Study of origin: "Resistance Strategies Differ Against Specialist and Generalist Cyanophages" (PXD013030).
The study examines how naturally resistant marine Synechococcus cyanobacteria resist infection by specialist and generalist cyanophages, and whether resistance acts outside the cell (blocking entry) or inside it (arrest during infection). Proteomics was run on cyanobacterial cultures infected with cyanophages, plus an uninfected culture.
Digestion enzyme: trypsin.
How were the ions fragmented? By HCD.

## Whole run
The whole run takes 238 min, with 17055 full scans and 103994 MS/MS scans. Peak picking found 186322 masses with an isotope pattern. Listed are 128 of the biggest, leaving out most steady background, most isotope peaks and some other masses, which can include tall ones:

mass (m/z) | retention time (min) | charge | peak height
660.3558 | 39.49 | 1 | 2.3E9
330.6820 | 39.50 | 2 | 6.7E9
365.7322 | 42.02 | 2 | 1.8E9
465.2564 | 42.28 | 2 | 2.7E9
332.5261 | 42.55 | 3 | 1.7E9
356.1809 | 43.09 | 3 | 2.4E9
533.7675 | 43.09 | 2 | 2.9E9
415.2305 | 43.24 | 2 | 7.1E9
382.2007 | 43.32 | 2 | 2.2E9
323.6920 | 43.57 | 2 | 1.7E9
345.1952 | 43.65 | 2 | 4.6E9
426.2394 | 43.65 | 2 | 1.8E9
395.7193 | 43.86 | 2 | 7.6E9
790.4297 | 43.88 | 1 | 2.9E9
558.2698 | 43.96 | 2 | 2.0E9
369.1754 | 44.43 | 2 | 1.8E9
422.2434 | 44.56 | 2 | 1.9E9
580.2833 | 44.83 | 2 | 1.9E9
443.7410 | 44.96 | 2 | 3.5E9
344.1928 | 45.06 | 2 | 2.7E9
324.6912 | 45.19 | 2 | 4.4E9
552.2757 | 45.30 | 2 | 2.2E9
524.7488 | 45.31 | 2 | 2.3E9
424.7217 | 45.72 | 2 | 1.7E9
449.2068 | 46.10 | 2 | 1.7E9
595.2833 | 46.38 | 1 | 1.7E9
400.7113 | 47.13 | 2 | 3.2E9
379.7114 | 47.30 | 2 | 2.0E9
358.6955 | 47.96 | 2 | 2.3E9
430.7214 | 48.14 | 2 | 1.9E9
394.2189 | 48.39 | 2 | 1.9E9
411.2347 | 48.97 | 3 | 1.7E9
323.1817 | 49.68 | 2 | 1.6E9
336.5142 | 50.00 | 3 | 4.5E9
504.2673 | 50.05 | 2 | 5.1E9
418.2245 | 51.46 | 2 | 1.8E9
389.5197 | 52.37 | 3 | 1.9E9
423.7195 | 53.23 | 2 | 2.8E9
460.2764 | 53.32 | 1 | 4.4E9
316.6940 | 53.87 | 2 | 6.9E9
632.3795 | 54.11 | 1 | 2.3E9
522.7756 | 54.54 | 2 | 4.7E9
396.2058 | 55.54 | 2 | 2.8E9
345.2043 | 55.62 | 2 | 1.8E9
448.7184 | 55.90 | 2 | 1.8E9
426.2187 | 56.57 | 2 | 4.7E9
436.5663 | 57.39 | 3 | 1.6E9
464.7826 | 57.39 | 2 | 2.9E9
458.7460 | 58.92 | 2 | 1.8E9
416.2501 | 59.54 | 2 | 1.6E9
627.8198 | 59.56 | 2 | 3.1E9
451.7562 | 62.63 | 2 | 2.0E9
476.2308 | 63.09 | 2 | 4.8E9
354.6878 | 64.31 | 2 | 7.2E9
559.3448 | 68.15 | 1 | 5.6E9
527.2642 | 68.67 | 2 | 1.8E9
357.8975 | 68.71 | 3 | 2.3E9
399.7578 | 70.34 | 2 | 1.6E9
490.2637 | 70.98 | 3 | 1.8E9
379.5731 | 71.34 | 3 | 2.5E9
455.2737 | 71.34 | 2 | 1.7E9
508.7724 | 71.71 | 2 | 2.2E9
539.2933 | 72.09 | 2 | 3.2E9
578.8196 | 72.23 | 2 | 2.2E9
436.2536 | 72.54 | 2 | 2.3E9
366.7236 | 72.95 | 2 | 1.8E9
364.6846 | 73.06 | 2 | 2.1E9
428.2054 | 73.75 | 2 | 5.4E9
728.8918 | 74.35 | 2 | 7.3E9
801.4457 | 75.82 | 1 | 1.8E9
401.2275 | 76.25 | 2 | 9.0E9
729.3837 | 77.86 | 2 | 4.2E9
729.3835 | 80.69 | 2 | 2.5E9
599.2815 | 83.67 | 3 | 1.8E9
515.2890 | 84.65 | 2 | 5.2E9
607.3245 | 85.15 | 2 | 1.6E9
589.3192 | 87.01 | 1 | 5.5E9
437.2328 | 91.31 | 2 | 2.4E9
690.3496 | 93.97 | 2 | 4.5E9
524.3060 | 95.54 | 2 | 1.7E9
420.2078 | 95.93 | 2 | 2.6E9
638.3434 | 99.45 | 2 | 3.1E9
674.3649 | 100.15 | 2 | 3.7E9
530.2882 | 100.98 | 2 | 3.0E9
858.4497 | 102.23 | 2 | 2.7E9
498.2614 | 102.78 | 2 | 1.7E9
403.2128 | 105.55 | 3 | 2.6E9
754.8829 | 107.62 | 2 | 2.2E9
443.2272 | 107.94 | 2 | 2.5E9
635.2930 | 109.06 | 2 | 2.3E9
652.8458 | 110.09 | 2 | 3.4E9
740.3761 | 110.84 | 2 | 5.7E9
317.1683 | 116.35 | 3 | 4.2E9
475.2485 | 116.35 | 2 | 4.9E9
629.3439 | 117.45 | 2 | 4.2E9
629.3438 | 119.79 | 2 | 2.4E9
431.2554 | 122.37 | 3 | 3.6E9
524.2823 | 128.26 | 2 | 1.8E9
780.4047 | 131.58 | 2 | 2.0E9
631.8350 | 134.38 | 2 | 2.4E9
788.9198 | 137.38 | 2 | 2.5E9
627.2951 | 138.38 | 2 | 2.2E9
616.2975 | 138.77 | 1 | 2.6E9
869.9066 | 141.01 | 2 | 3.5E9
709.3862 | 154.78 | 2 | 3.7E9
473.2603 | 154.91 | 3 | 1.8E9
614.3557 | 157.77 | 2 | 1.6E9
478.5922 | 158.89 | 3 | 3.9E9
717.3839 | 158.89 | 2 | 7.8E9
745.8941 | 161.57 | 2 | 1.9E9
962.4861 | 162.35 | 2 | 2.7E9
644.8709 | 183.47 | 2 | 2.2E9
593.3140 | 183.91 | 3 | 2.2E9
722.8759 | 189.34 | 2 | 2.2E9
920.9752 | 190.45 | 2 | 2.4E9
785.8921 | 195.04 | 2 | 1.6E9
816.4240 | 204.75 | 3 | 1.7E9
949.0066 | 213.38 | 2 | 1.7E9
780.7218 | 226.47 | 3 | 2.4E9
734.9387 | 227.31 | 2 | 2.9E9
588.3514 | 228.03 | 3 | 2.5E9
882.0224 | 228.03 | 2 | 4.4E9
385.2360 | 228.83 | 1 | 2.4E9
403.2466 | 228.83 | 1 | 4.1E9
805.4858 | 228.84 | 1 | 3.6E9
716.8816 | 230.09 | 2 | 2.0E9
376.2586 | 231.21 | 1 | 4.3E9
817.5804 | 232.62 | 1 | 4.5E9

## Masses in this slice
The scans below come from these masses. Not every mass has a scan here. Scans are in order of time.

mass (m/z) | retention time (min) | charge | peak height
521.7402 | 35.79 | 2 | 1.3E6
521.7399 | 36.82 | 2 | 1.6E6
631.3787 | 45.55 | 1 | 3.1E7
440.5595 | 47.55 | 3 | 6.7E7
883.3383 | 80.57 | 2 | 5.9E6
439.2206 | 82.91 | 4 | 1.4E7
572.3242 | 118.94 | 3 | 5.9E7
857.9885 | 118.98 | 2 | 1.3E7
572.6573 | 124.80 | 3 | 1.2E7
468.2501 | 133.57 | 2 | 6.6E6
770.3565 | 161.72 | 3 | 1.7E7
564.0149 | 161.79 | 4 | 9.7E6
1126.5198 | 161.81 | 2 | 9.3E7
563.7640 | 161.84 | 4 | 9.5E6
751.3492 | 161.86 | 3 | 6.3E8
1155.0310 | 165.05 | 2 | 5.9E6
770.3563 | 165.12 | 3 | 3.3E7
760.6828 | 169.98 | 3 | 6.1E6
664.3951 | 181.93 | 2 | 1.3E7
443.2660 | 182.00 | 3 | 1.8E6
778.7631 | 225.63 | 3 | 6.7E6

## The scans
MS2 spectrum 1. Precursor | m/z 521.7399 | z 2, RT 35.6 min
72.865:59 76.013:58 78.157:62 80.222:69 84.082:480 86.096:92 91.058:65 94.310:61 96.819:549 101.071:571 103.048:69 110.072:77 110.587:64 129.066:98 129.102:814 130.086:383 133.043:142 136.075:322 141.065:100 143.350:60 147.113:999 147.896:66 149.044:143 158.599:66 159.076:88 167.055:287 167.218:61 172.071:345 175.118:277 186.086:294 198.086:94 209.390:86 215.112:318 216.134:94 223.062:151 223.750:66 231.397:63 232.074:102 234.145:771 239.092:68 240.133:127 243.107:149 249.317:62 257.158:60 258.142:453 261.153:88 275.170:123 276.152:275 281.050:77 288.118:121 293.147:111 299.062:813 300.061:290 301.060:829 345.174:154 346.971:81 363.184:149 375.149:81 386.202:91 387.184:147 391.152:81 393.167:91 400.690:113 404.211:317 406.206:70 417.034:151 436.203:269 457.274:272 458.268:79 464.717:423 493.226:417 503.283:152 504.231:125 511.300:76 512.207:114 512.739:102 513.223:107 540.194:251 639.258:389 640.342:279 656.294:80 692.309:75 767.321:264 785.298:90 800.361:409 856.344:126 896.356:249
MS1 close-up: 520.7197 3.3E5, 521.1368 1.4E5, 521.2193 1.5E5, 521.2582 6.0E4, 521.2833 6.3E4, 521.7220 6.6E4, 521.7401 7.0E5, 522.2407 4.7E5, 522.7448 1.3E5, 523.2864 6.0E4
Marked peaks:
- 147.11: y1
- 276.15: y2
- 404.21: y3
- 503.28: y4
- 640.34: y5
- 800.36: y6
- 400.69: y6 2+
- 436.20: y7 2+
- 464.72: y8 2+
- 493.23: y9 2+
- 172.07: b3
- 243.11: b4
- 540.19: b6
- 639.26: b7
- 767.32: b8
- 896.36: b9
- 129.10: y1-H2O
- 130.09: y1-NH3
- 258.14: y2-H2O
- 386.20: y3-H2O
- 387.18: y3-NH3
- 215.11: a4
- 512.74: prec-H2O 2+
- 513.22: prec-NH3 2+
- 186.09: internal-GGA
- 84.08: immonium K-NH3
- 101.07: immonium Q
- 110.07: immonium H
- 133.04: immonium C(cam)
Best hit: GGGAC[Carbamidomethyl]HVQEK, secure, 99%

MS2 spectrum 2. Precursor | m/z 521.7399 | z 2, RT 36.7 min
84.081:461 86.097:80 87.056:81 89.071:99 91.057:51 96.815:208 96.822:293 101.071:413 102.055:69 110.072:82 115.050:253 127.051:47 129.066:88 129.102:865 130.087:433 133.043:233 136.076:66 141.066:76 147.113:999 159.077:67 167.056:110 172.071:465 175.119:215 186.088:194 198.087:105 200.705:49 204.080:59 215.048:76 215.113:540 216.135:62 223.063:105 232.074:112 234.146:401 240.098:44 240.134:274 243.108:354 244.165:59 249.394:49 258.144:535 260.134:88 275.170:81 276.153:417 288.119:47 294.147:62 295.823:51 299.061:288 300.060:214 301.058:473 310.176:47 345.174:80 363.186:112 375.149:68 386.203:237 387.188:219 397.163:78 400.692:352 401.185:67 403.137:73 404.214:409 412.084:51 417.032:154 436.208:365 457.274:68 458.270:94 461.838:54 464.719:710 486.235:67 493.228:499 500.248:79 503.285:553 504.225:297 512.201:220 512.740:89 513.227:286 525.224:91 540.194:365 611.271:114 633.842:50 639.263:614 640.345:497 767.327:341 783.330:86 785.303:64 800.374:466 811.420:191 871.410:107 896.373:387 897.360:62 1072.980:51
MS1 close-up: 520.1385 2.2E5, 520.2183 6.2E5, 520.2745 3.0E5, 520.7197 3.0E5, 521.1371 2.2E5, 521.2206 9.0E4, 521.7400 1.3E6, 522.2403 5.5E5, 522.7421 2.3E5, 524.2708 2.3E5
Same precursor as scan 1. Shared peaks include scan 1's y3, y4, y5, y6, y6 2+, y7 2+, y8 2+ and y9 2+.
Marked peaks:
- 147.11: y1
- 276.15: y2
- 404.21: y3
- 503.29: y4
- 640.35: y5
- 800.37: y6
- 400.69: y6 2+
- 871.41: y7
- 436.21: y7 2+
- 464.72: y8 2+
- 493.23: y9 2+
- 115.05: b2
- 172.07: b3
- 243.11: b4
- 403.14: b5
- 540.19: b6
- 639.26: b7
- 767.33: b8
- 896.37: b9
- 129.10: y1-H2O
- 130.09: y1-NH3
- 258.14: y2-H2O
- 386.20: y3-H2O
- 387.19: y3-NH3
- 87.06: a2
- 215.11: a4
- 512.20: a6
- 611.27: a7
- 512.74: prec-H2O 2+
- 513.23: prec-NH3 2+
- 129.07: internal-GA
- 186.09: internal-GGA
- 204.08: internal-AC[Carbamidomethyl]-CO
- 232.07: internal-AC[Carbamidomethyl]
- 397.16: internal-C[Carbamidomethyl]HV
- 525.22: internal-C[Carbamidomethyl]HVQ
- 84.08: immonium K-NH3
- 101.07: immonium Q
- 102.06: immonium E
- 110.07: immonium H
- 133.04: immonium C(cam)
Best hit: GGGAC[Carbamidomethyl]HVQEK, secure, 99%

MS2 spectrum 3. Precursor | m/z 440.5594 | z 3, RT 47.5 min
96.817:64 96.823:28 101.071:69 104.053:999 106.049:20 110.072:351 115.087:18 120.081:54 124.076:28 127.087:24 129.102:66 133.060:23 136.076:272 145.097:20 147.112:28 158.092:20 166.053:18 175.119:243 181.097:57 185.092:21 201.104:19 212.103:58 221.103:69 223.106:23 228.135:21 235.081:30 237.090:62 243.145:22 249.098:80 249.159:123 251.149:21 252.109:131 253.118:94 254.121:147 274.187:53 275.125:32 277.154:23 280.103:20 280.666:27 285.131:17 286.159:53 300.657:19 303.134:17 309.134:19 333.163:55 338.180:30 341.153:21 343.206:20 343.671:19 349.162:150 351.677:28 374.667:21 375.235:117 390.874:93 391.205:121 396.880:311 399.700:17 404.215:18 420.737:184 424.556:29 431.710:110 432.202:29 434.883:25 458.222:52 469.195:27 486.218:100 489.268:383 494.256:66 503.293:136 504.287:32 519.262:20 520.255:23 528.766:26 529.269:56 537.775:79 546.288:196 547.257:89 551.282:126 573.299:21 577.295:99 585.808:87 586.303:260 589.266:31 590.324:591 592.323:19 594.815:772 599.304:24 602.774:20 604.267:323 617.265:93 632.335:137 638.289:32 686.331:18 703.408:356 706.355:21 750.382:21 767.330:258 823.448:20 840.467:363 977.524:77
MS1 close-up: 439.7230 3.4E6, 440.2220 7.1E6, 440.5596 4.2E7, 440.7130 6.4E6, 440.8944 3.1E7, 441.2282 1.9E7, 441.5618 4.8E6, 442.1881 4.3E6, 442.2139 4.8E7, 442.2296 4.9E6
Marked peaks: none made
Best hit: not identified

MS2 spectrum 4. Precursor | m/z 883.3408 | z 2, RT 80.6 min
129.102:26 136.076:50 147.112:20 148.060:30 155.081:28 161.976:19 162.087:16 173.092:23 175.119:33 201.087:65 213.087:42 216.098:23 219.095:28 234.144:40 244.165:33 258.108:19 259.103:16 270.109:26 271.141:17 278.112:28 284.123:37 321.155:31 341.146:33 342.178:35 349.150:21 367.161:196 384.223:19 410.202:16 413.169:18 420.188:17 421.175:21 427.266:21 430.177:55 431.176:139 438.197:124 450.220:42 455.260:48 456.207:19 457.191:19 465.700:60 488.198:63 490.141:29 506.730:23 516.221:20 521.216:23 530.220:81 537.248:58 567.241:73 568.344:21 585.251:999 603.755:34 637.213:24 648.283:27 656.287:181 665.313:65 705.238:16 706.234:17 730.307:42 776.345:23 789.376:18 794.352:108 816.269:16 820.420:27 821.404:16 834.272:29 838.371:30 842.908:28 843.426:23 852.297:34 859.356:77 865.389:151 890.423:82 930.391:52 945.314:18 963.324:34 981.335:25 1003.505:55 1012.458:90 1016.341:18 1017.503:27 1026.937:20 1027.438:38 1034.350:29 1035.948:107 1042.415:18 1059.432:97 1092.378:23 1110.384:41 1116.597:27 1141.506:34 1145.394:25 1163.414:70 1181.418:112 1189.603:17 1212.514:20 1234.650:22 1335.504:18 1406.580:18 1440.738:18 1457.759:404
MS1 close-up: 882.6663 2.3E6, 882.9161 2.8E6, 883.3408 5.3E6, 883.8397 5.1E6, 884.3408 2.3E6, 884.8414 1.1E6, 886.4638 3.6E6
Marked peaks:
- 148.06: y1
- 219.10: y2
- 431.18: y4
- 488.20: y5
- 585.25: y6
- 656.29: y7
- 637.21: b6
- 852.30: b8
- 981.34: b9
- 1110.38: b10
- 1181.42: b11
- 1335.50: b13
- 201.09: y2-H2O
- 413.17: y4-H2O
- 567.24: y6-H2O
- 706.23: b7-H2O
- 963.32: b9-H2O
- 1092.38: b10-H2O
- 1163.41: b11-H2O
- 270.11: internal-GPD
- 284.12: internal-PDA
- 341.15: internal-GPDA
- 367.16: internal-PGPD
- 438.20: internal-PGPDA
Best hit: FSGDDDSQEEAPGPDAE, secure, 99%

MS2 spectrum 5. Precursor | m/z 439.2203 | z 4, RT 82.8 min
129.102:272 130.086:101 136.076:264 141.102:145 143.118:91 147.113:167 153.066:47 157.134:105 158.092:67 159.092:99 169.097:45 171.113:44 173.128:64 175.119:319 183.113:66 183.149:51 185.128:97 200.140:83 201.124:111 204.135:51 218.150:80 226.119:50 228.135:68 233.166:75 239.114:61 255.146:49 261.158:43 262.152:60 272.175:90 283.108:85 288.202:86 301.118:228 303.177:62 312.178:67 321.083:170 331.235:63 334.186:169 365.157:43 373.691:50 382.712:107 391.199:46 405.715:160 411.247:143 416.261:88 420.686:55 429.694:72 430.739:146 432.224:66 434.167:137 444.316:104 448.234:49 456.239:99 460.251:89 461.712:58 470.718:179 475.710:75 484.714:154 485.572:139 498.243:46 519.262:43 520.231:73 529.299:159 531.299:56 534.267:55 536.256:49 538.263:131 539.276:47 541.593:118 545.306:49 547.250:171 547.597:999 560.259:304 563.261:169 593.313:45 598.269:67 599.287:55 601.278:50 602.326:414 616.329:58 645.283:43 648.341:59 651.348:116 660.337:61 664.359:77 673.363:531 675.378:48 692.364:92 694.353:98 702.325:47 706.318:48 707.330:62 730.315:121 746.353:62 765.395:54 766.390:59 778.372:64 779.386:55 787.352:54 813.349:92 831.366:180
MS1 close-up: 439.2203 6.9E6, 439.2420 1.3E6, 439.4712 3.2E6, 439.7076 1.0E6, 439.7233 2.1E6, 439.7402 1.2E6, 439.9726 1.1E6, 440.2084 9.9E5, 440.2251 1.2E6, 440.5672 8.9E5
Marked peaks:
- 175.12: y1
- 288.20: y2
- 416.26: y3
- 545.31: y4
- 602.33: y5
- 673.36: y6
- 405.72: y7 2+
- 456.24: y8 2+
- 485.57: y12 3+
- 547.60: y13 3+
- 158.09: y1-NH3
- 272.18: a2
- 159.09: immonium W
Best hit: LWREEETHAGEQLR, secure, 99%

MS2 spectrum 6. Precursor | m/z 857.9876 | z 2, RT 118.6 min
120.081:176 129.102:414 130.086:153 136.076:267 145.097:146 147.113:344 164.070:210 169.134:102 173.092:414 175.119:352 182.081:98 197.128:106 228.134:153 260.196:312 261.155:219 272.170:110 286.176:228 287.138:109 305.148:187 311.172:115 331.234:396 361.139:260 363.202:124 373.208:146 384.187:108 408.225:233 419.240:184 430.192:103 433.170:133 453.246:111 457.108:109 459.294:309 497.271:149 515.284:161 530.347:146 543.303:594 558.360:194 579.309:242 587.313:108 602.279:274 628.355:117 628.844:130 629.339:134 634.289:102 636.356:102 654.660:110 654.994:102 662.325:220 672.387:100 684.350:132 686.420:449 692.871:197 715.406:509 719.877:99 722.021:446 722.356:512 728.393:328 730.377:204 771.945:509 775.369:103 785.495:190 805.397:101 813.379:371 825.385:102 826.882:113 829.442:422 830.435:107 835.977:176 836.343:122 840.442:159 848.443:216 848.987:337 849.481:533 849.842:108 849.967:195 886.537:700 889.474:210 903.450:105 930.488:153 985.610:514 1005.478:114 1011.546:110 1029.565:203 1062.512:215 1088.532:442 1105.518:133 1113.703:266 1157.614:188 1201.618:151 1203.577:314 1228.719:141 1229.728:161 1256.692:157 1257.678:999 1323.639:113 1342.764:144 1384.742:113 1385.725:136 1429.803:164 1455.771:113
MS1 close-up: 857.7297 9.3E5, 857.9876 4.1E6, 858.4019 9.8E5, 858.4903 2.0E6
Marked peaks:
- 147.11: y1
- 260.20: y2
- 331.23: y3
- 459.29: y4
- 558.36: y5
- 686.42: y6
- 785.50: y7
- 886.54: y8
- 985.61: y9
- 1113.70: y10
- 1228.72: y11
- 1342.76: y12
- 1429.80: y13
- 715.41: y13 2+
- 771.95: y14 2+
- 173.09: b2
- 286.18: b3
- 373.21: b4
- 602.28: b6
- 730.38: b7
- 829.44: b8
- 930.49: b9
- 1029.57: b10
- 515.28: b10 2+
- 1157.61: b11
- 579.31: b11 2+
- 1256.69: b12
- 628.84: b12 2+
- 1384.74: b13
- 692.87: b13 2+
- 1455.77: b14
- 728.39: b14 2+
- 129.10: y1-H2O
- 130.09: y1-NH3
- 1011.55: b10-H2O
- 719.88: b14-NH3 2+
- 145.10: a2
- 848.99: prec-H2O 2+
- 849.48: prec-NH3 2+
- 228.13: internal-VQ
- 430.19: internal-LSND
- 1229.73: y11 iso1
Best hit: TALSNDKVTVQVQALK, secure, 99%

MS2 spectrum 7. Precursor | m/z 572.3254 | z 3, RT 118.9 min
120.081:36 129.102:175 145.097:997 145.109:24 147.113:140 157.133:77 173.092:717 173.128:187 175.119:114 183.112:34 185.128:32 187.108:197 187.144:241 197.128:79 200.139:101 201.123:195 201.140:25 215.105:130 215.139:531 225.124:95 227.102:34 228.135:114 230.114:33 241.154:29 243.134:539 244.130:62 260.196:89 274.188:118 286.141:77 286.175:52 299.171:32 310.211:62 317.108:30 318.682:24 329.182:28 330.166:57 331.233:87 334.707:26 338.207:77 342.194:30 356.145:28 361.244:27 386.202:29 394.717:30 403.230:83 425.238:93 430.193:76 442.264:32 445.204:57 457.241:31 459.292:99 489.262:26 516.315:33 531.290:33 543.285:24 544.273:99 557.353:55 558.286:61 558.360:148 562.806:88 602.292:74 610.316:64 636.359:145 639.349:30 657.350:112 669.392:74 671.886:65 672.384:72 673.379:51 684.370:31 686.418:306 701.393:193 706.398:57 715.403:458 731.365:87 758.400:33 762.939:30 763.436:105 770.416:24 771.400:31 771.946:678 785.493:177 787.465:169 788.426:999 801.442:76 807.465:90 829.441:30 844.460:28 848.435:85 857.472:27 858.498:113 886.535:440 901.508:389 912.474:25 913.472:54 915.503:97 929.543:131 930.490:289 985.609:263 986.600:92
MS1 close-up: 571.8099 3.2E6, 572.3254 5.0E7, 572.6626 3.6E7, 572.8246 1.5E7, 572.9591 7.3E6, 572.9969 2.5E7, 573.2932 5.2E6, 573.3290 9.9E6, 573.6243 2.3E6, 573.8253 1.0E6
Same neutral mass as scan 6, at another charge and at about the same time. Recurring here: that scan's y4, y5, y6, y7, y8, y9, y13 2+ and y14 2+.
Marked peaks:
- 147.11: y1
- 260.20: y2
- 331.23: y3
- 459.29: y4
- 558.36: y5
- 686.42: y6
- 785.49: y7
- 886.54: y8
- 985.61: y9
- 557.35: y10 2+
- 671.89: y12 2+
- 715.40: y13 2+
- 771.95: y14 2+
- 807.47: y15 2+
- 173.09: b2
- 286.18: b3
- 829.44: b8
- 930.49: b9
- 129.10: y1-H2O
- 442.26: y4-NH3
- 669.39: y6-NH3
- 706.40: y13-H2O 2+
- 762.94: y14-H2O 2+
- 763.44: y14-NH3 2+
- 912.47: b9-H2O
- 145.10: a2
- 801.44: a8
- 157.13: internal-AL-CO
- 173.13: internal-LS-CO
- 183.11: internal-LS-H2O
- 185.13: internal-AL
- 200.14: internal-VQ-CO
- 201.12: internal-LS
- 228.14: internal-VQ
- 244.13: internal-DK
- 299.17: internal-VQA
- 317.11: internal-SND
- 329.18: internal-TVQ
- 386.20: internal-ALSN
- 430.19: internal-LSND
- 445.20: internal-SNDK
- 457.24: internal-NDKV
- 201.14: internal-VQ-CO iso1
- 672.38: y12 2+ iso1
Best hit: TALSNDKVTVQVQALK, secure, 99%
Likely also present: ELISQGLEVR, 2+, precursor 572.32. Ions: y1 175.12, b2 243.13, y2 274.19, y3 403.23, y4 516.32, y6 701.39, y7 788.43, y8 901.51

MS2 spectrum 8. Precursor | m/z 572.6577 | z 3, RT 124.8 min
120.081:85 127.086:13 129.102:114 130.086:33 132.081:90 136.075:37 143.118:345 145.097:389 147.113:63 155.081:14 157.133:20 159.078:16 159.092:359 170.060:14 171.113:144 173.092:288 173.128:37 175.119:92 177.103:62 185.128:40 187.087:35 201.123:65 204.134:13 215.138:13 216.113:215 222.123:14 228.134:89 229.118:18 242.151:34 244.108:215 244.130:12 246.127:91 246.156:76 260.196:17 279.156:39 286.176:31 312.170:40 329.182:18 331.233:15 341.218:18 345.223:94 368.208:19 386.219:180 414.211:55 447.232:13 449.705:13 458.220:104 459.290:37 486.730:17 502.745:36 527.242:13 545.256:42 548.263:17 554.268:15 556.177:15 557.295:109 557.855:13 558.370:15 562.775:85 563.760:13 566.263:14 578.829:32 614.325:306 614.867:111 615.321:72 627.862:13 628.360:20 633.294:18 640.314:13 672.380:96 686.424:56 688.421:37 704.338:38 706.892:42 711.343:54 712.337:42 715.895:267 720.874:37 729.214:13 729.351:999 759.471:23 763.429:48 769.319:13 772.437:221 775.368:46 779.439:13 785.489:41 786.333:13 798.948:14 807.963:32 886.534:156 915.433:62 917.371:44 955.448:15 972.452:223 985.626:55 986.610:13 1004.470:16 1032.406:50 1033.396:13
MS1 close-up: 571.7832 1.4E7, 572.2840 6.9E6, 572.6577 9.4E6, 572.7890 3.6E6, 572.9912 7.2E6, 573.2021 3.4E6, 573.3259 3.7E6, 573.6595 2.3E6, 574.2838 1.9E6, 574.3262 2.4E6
Compared with scan 6, the neutral mass is about 0.99 Da heavier. Shared peaks include that scan's b3, y1, y2, y3, y4, y6, y7 and y8. Shifted by that mass, divided by the ion's charge: that scan's y13 2+ to 715.90, y14 2+ to 772.44.
Marked peaks:
- 147.11: y1
- 260.20: y2
- 331.23: y3
- 459.29: y4
- 686.42: y6
- 785.49: y7
- 886.53: y8
- 614.87: y11 2+
- 672.38: y12 2+
- 715.90: y13 2+
- 772.44: y14 2+
- 807.96: y15 2+
- 173.09: b2
- 286.18: b3
- 129.10: y1-H2O
- 130.09: y1-NH3
- 706.89: y13-H2O 2+
- 763.43: y14-H2O 2+
- 798.95: y15-H2O 2+
- 155.08: b2-H2O
- 145.10: a2
- 329.18: internal-TVQ
Best hit: TALSN[Deamidated]DKVTVQVQALK, secure, 98%

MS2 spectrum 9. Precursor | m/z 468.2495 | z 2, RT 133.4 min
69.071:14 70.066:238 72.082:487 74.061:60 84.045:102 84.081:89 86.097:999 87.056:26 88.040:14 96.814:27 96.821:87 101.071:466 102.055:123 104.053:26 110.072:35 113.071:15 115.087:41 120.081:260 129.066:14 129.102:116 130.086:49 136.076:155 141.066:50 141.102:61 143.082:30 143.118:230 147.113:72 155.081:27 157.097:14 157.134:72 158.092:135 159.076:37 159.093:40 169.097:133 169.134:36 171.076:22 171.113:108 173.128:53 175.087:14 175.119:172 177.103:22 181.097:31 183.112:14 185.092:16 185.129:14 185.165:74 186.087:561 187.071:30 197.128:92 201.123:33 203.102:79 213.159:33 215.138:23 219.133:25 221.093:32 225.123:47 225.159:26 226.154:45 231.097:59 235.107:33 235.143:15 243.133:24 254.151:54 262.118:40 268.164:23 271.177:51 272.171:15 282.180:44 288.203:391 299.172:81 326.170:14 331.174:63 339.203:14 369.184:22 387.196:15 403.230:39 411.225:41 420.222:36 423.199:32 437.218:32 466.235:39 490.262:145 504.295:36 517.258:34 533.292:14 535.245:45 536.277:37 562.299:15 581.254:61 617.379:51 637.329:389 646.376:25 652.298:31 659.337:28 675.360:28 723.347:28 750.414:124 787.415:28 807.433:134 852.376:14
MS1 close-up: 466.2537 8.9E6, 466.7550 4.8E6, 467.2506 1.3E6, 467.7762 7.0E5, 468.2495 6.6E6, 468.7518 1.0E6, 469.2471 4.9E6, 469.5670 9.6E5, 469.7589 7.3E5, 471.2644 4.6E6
Marked peaks:
- 147.11: y1
- 403.23: y4
- 637.33: y6
- 750.41: y7
- 186.09: b2
- 299.17: b3
- 129.10: y1-H2O
- 130.09: y1-NH3
- 158.09: a2
- 271.18: a3
- 84.05: immonium Q-NH3
- 84.08: immonium K-NH3
- 86.10: immonium L/I
- 87.06: immonium N
- 101.07: immonium Q
- 136.08: immonium Y
Best hit: ANIYAGAQK, outside chance, 30%

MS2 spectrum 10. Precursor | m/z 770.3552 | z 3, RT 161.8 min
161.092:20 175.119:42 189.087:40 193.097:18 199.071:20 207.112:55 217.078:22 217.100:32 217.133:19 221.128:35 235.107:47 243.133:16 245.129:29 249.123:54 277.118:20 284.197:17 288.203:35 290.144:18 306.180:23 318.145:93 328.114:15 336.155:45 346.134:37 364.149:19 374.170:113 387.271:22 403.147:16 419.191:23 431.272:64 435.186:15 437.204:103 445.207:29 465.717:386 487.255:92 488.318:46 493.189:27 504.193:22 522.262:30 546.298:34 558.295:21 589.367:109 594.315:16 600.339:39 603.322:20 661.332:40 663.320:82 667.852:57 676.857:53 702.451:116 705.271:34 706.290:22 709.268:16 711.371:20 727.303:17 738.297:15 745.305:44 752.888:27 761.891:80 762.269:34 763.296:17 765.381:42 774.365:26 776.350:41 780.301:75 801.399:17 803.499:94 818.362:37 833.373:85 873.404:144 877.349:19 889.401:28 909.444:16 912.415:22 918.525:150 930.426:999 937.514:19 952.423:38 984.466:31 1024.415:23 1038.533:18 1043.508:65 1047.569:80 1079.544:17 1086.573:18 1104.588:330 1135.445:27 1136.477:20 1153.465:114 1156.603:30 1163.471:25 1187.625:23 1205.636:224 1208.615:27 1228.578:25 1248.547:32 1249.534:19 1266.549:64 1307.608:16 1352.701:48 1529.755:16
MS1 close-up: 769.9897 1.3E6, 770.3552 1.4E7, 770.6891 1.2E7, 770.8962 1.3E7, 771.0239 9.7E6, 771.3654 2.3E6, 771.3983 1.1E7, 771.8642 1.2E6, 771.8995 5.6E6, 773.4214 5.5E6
Marked peaks:
- 431.27: y3
- 546.30: y4
- 776.35: y6
- 833.37: y7
- 930.43: y8
- 465.72: y8 2+
- 1043.51: y9
- 522.26: y9 2+
- 1156.60: y10
- 1529.76: y13
- 765.38: y13 2+
- 235.11: b2
- 364.15: b3
- 493.19: b4
- 709.27: b6
- 780.30: b7
- 877.35: b8
- 1024.42: b9
- 1153.47: b10
- 1266.55: b11
- 912.42: y8-H2O
- 217.10: b2-H2O
- 1135.45: b10-H2O
- 1248.55: b11-H2O
- 207.11: a2
- 336.16: a3
- 217.13: internal-PF-CO
- 243.13: internal-EL
- 245.13: internal-PF
- 249.12: internal-FE-CO
- 277.12: internal-FE
- 374.17: internal-PFE
- 445.21: internal-EAPF
- 487.26: internal-PFEL
- 600.34: internal-PFELI
Best hit: FSEESEAPFELIPGDDDARK[Carbamidomethyl], uncertain, 55% / FSEESEAPFELIPGDDD[Carbamidomethyl]ARK, outside chance, 5%
Same sequence; the site is what is uncertain.

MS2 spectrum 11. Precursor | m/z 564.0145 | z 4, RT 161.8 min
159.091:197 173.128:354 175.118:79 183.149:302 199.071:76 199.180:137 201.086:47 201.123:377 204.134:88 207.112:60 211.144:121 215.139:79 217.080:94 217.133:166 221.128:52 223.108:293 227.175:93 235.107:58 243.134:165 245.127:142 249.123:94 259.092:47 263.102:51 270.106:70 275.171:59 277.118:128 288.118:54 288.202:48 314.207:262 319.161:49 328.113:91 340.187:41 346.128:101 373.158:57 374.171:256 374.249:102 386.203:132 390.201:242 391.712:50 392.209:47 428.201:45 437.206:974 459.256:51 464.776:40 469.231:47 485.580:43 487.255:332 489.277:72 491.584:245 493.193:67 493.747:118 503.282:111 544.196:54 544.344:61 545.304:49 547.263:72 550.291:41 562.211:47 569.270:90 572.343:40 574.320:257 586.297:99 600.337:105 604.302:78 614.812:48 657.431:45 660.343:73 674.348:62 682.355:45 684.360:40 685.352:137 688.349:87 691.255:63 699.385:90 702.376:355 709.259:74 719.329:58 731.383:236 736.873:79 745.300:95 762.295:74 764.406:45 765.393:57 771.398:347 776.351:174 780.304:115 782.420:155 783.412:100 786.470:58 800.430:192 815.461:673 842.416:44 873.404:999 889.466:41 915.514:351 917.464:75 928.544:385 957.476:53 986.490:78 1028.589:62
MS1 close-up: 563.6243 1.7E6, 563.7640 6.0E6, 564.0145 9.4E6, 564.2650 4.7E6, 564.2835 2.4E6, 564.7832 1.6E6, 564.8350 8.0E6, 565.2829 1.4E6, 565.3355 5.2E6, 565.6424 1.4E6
Marked peaks:
- 374.25: y3
- 489.28: y4
- 604.30: y5
- 719.33: y6
- 776.35: y7
- 873.40: y8
- 437.21: y8 2+
- 986.49: y9
- 493.75: y9 2+
- 550.29: y10 2+
- 614.81: y11 2+
- 688.35: y12 2+
- 736.87: y13 2+
- 491.58: y13 3+
- 235.11: b2
- 493.19: b4
- 709.26: b6
- 780.30: b7
- 586.30: y5-H2O
- 428.20: y8-H2O 2+
- 562.21: b5-H2O
- 691.26: b6-H2O
- 762.30: b7-H2O
- 207.11: a2
- 270.11: internal-PGD
- 288.12: internal-SEA
- 374.17: internal-PFE
- 390.20: internal-FEL
- 487.26: internal-PFEL
- 503.28: internal-FELI
- 600.34: internal-PFELI
Best hit: FSEESEAPFELIPGDDDARK at M+1, secure, 99%

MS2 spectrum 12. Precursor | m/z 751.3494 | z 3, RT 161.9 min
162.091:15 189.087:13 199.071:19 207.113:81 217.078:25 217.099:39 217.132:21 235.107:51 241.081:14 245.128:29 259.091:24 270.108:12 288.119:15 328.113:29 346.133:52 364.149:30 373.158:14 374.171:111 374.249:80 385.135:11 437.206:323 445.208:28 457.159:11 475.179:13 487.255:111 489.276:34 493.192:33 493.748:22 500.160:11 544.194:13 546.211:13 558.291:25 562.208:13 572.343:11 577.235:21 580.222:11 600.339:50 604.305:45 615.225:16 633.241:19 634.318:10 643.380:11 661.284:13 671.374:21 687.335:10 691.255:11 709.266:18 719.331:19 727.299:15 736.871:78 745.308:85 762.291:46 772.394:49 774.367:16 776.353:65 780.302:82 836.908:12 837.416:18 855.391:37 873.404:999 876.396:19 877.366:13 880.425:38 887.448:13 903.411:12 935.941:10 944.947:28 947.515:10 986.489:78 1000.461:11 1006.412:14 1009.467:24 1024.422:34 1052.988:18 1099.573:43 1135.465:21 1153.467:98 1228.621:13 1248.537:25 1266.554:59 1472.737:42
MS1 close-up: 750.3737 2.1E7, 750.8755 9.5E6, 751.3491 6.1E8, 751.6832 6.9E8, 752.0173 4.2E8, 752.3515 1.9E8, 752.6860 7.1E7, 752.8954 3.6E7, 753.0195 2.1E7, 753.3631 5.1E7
Marked peaks:
- 374.25: y3
- 489.28: y4
- 604.31: y5
- 719.33: y6
- 776.35: y7
- 873.40: y8
- 437.21: y8 2+
- 986.49: y9
- 493.75: y9 2+
- 1099.57: y10
- 1228.62: y11
- 1472.74: y13
- 736.87: y13 2+
- 772.39: y14 2+
- 836.91: y15 2+
- 880.43: y16 2+
- 944.95: y17 2+
- 1009.47: y18 2+
- 1052.99: y19 2+
- 235.11: b2
- 364.15: b3
- 493.19: b4
- 580.22: b5
- 709.27: b6
- 780.30: b7
- 1024.42: b9
- 1153.47: b10
- 1266.55: b11
- 855.39: y8-H2O
- 935.94: y17-H2O 2+
- 1000.46: y18-H2O 2+
- 217.10: b2-H2O
- 475.18: b4-H2O
- 562.21: b5-H2O
- 691.26: b6-H2O
- 762.29: b7-H2O
- 1006.41: b9-H2O
- 1135.47: b10-H2O
- 1248.54: b11-H2O
- 207.11: a2
- 217.13: internal-PF-CO
- 241.08: internal-EE-H2O
- 245.13: internal-PF
- 259.09: internal-EE
- 270.11: internal-PGD
- 288.12: internal-SEA
- 374.17: internal-PFE
- 385.14: internal-PGDD
- 445.21: internal-EAPF
- 487.26: internal-PFEL
- 500.16: internal-PGDDD
- 600.34: internal-PFELI
- 837.42: y15 2+ iso1
Best hit: FSEESEAPFELIPGDDDARK, secure, 99%

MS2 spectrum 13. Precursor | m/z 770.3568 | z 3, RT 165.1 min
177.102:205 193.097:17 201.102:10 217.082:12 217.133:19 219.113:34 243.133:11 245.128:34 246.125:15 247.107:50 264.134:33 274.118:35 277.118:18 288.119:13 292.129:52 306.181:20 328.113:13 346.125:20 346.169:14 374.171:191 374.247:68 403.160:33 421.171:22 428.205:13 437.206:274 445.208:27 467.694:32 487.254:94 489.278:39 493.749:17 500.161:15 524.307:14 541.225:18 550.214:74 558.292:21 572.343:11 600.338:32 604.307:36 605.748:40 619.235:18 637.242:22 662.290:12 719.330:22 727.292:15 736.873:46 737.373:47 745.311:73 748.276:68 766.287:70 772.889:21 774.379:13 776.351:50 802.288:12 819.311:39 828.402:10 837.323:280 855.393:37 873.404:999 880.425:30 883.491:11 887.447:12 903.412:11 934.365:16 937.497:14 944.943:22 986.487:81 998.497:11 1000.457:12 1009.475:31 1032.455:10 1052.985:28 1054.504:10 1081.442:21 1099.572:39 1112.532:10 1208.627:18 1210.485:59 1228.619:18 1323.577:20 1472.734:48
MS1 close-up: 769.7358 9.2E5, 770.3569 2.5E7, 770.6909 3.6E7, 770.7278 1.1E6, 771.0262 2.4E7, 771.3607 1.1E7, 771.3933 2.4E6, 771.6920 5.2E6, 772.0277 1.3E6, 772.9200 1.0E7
Compared with scan 12, this peptide measures about 57.02 Da heavier. Recurring here: scan 12's y10, y11, y13, y13 2+, y16 2+, y17 2+, y18 2+ and y19 2+. Moved by the same mass: that scan's b2 to 292.13, b3 to 421.17, b4 to 550.21, b5 to 637.24, b6 to 766.29.
Marked peaks:
- 374.25: y3
- 489.28: y4
- 604.31: y5
- 719.33: y6
- 776.35: y7
- 873.40: y8
- 437.21: y8 2+
- 986.49: y9
- 493.75: y9 2+
- 1099.57: y10
- 1228.62: y11
- 1472.73: y13
- 736.87: y13 2+
- 880.43: y16 2+
- 944.94: y17 2+
- 1009.48: y18 2+
- 1052.99: y19 2+
- 292.13: b2
- 421.17: b3
- 550.21: b4
- 637.24: b5
- 766.29: b6
- 837.32: b7
- 1081.44: b9
- 1210.49: b10
- 1323.58: b11
- 855.39: y8-H2O
- 428.21: y8-H2O 2+
- 828.40: y15-NH3 2+
- 1000.46: y18-H2O 2+
- 274.12: b2-H2O
- 403.16: b3-H2O
- 619.24: b5-H2O
- 748.28: b6-H2O
- 819.31: b7-H2O
- 177.10: a1
- 264.13: a2
- 217.08: internal-SE
- 217.13: internal-PF-CO
- 243.13: internal-EL
- 245.13: internal-PF
- 277.12: internal-FE
- 288.12: internal-SEA
- 328.11: internal-SEE-H2O
- 346.13: internal-SEE
- 374.17: internal-PFE
- 445.21: internal-EAPF
- 487.25: internal-PFEL
- 500.16: internal-PGDDD
- 600.34: internal-PFELI
- 737.37: y13 2+ iso1
Best hit: [Carbamidomethyl]-FSEESEAPFELIPGDDDARK, probable, 85%

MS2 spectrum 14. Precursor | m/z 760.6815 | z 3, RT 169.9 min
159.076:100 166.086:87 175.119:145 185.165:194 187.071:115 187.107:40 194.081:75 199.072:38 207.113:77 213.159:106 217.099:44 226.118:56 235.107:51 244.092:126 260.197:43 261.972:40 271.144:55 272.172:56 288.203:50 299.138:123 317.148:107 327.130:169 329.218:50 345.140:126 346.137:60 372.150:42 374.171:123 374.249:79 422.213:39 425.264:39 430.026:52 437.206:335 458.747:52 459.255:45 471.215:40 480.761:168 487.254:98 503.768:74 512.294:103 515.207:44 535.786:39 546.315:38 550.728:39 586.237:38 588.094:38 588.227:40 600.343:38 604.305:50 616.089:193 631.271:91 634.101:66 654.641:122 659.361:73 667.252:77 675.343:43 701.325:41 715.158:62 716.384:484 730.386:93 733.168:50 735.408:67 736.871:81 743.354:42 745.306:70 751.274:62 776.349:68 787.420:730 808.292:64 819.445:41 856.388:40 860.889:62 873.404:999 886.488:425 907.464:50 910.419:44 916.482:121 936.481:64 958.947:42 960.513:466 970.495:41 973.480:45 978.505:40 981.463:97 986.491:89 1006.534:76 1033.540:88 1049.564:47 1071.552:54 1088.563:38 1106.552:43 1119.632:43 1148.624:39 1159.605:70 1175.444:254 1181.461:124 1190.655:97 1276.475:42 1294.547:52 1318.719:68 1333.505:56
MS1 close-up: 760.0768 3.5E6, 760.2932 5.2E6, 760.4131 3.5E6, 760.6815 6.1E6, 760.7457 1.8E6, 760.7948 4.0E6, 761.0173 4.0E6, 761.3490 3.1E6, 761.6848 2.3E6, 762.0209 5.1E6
Marked peaks:
- 374.25: y3
- 604.31: y5
- 776.35: y7
- 873.40: y8
- 437.21: y8 2+
- 986.49: y9
- 736.87: y13 2+
- 958.95: y17 2+
- 235.11: b2
- 808.29: b7
- 1181.46: b10
- 1294.55: b11
- 701.33: y6-H2O
- 217.10: b2-H2O
- 346.14: b3-H2O
- 207.11: a2
- 374.17: internal-PFE
- 487.25: internal-PFEL
- 600.34: internal-PFELI
Best hit: FSEES[Formyl]EAPFELIPGDDDARK, outside chance, 35%

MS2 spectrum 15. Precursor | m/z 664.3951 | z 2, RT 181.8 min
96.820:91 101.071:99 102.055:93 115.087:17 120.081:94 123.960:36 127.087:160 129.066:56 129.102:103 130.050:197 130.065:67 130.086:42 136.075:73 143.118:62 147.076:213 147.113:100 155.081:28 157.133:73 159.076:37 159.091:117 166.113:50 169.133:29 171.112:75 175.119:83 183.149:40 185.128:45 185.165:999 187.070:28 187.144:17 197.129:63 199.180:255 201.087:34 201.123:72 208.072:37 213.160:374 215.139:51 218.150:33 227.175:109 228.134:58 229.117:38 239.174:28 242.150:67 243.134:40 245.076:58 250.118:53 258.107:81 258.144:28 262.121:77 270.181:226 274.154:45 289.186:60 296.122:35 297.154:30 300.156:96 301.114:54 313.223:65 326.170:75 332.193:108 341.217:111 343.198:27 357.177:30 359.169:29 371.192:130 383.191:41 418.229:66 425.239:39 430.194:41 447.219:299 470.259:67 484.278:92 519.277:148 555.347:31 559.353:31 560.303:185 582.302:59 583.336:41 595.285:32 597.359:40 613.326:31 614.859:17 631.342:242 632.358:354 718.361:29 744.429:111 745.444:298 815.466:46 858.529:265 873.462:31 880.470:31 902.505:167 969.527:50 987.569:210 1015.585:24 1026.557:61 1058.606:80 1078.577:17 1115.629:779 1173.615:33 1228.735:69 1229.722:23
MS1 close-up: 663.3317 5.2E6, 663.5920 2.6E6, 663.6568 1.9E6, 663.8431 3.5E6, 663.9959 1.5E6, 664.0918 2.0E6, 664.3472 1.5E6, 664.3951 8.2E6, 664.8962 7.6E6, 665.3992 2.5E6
Marked peaks:
- 147.11: y1
- 218.15: y2
- 289.19: y3
- 418.23: y4
- 519.28: y5
- 632.36: y6
- 745.44: y7
- 858.53: y8
- 987.57: y9
- 1058.61: y10
- 1115.63: y11
- 614.86: y12 2+
- 213.16: b2
- 270.18: b3
- 341.22: b4
- 470.26: b5
- 129.10: y1-H2O
- 130.09: y1-NH3
- 201.12: y2-NH3
- 185.17: a2
- 313.22: a4
- 101.07: internal-GA-CO
- 129.07: internal-GA
- 143.12: internal-LG-CO
- 171.11: internal-LG
- 187.14: internal-LT-CO
- 197.13: internal-LT-H2O
- 199.18: internal-LI-CO
- 201.09: internal-AE
- 215.14: internal-LT
- 227.18: internal-LI
- 242.15: internal-LGA
- 243.13: internal-EL
- 258.11: internal-GAE
- 371.19: internal-LGAE
- 102.06: immonium E
Best hit: VLGAELILTEAAK, secure, 99%

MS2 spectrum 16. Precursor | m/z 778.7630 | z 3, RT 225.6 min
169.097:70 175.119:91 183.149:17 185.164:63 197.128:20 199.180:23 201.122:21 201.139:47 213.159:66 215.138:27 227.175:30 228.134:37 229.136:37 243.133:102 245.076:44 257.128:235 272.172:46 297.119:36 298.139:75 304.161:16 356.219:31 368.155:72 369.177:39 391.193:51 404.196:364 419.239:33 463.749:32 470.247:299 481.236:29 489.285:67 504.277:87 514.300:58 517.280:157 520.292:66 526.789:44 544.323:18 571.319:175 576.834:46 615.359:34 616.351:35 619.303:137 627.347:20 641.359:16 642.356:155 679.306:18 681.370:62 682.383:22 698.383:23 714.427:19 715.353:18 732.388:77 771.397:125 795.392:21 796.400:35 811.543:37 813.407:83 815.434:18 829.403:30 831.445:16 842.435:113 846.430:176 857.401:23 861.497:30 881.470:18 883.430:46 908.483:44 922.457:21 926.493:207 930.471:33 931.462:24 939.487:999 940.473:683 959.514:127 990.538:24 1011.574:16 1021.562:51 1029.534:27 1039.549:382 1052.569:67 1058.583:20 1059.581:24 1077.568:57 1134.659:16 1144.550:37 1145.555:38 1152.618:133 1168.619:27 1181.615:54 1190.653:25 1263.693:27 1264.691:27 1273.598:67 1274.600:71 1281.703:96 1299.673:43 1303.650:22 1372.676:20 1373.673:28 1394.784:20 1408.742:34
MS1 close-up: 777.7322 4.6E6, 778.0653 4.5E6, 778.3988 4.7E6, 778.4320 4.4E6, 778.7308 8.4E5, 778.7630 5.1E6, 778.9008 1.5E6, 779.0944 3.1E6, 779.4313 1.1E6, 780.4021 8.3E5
Marked peaks:
- 175.12: y1
- 304.16: y2
- 514.30: y4
- 571.32: y5
- 642.36: y6
- 771.40: y7
- 842.44: y8
- 939.49: y9
- 470.25: y9 2+
- 1052.57: y10
- 526.79: y10 2+
- 1181.62: y11
- 627.35: b6
- 698.38: b7
- 813.41: b8
- 926.49: b9
- 1281.70: b12
- 1394.78: b13
- 922.46: y9-NH3
- 795.39: b8-H2O
- 908.48: b9-H2O
- 1021.56: b10-H2O
- 1134.66: b11-H2O
- 1263.69: b12-H2O
- 298.14: internal-PAE
- 356.22: internal-LLE
- 369.18: internal-PAEA
- 796.40: b8-H2O iso1
- 1264.69: b12-H2O iso1
Best hit: IGSLQQADLLLELPAEAGPLER at M+1, secure, 99%

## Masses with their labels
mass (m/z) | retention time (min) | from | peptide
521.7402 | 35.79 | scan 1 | GGGAC[Carbamidomethyl]HVQEK
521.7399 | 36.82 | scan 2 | GGGAC[Carbamidomethyl]HVQEK
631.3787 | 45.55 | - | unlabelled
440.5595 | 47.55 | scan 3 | unlabelled
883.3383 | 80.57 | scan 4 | FSGDDDSQEEAPGPDAE
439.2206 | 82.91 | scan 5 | LWREEETHAGEQLR
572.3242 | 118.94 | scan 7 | TALSNDKVTVQVQALK
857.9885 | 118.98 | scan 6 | TALSNDKVTVQVQALK
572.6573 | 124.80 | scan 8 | TALSN[Deamidated]DKVTVQVQALK
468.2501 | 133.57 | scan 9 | ANIYAGAQK (only a guess)
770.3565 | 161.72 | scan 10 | FSEESEAPFELIPGDDDARK[Carbamidomethyl] (uncertain)
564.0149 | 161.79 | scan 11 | FSEESEAPFELIPGDDDARK at M+1
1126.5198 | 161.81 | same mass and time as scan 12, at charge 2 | FSEESEAPFELIPGDDDARK
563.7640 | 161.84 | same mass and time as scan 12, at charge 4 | FSEESEAPFELIPGDDDARK
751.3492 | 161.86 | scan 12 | FSEESEAPFELIPGDDDARK
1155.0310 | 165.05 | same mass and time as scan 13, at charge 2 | [Carbamidomethyl]-FSEESEAPFELIPGDDDARK
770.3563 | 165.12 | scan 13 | [Carbamidomethyl]-FSEESEAPFELIPGDDDARK
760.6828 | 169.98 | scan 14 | FSEES[Formyl]EAPFELIPGDDDARK (only a guess)
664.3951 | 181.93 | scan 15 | VLGAELILTEAAK
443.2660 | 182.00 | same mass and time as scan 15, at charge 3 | VLGAELILTEAAK
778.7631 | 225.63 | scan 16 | IGSLQQADLLLELPAEAGPLER at M+1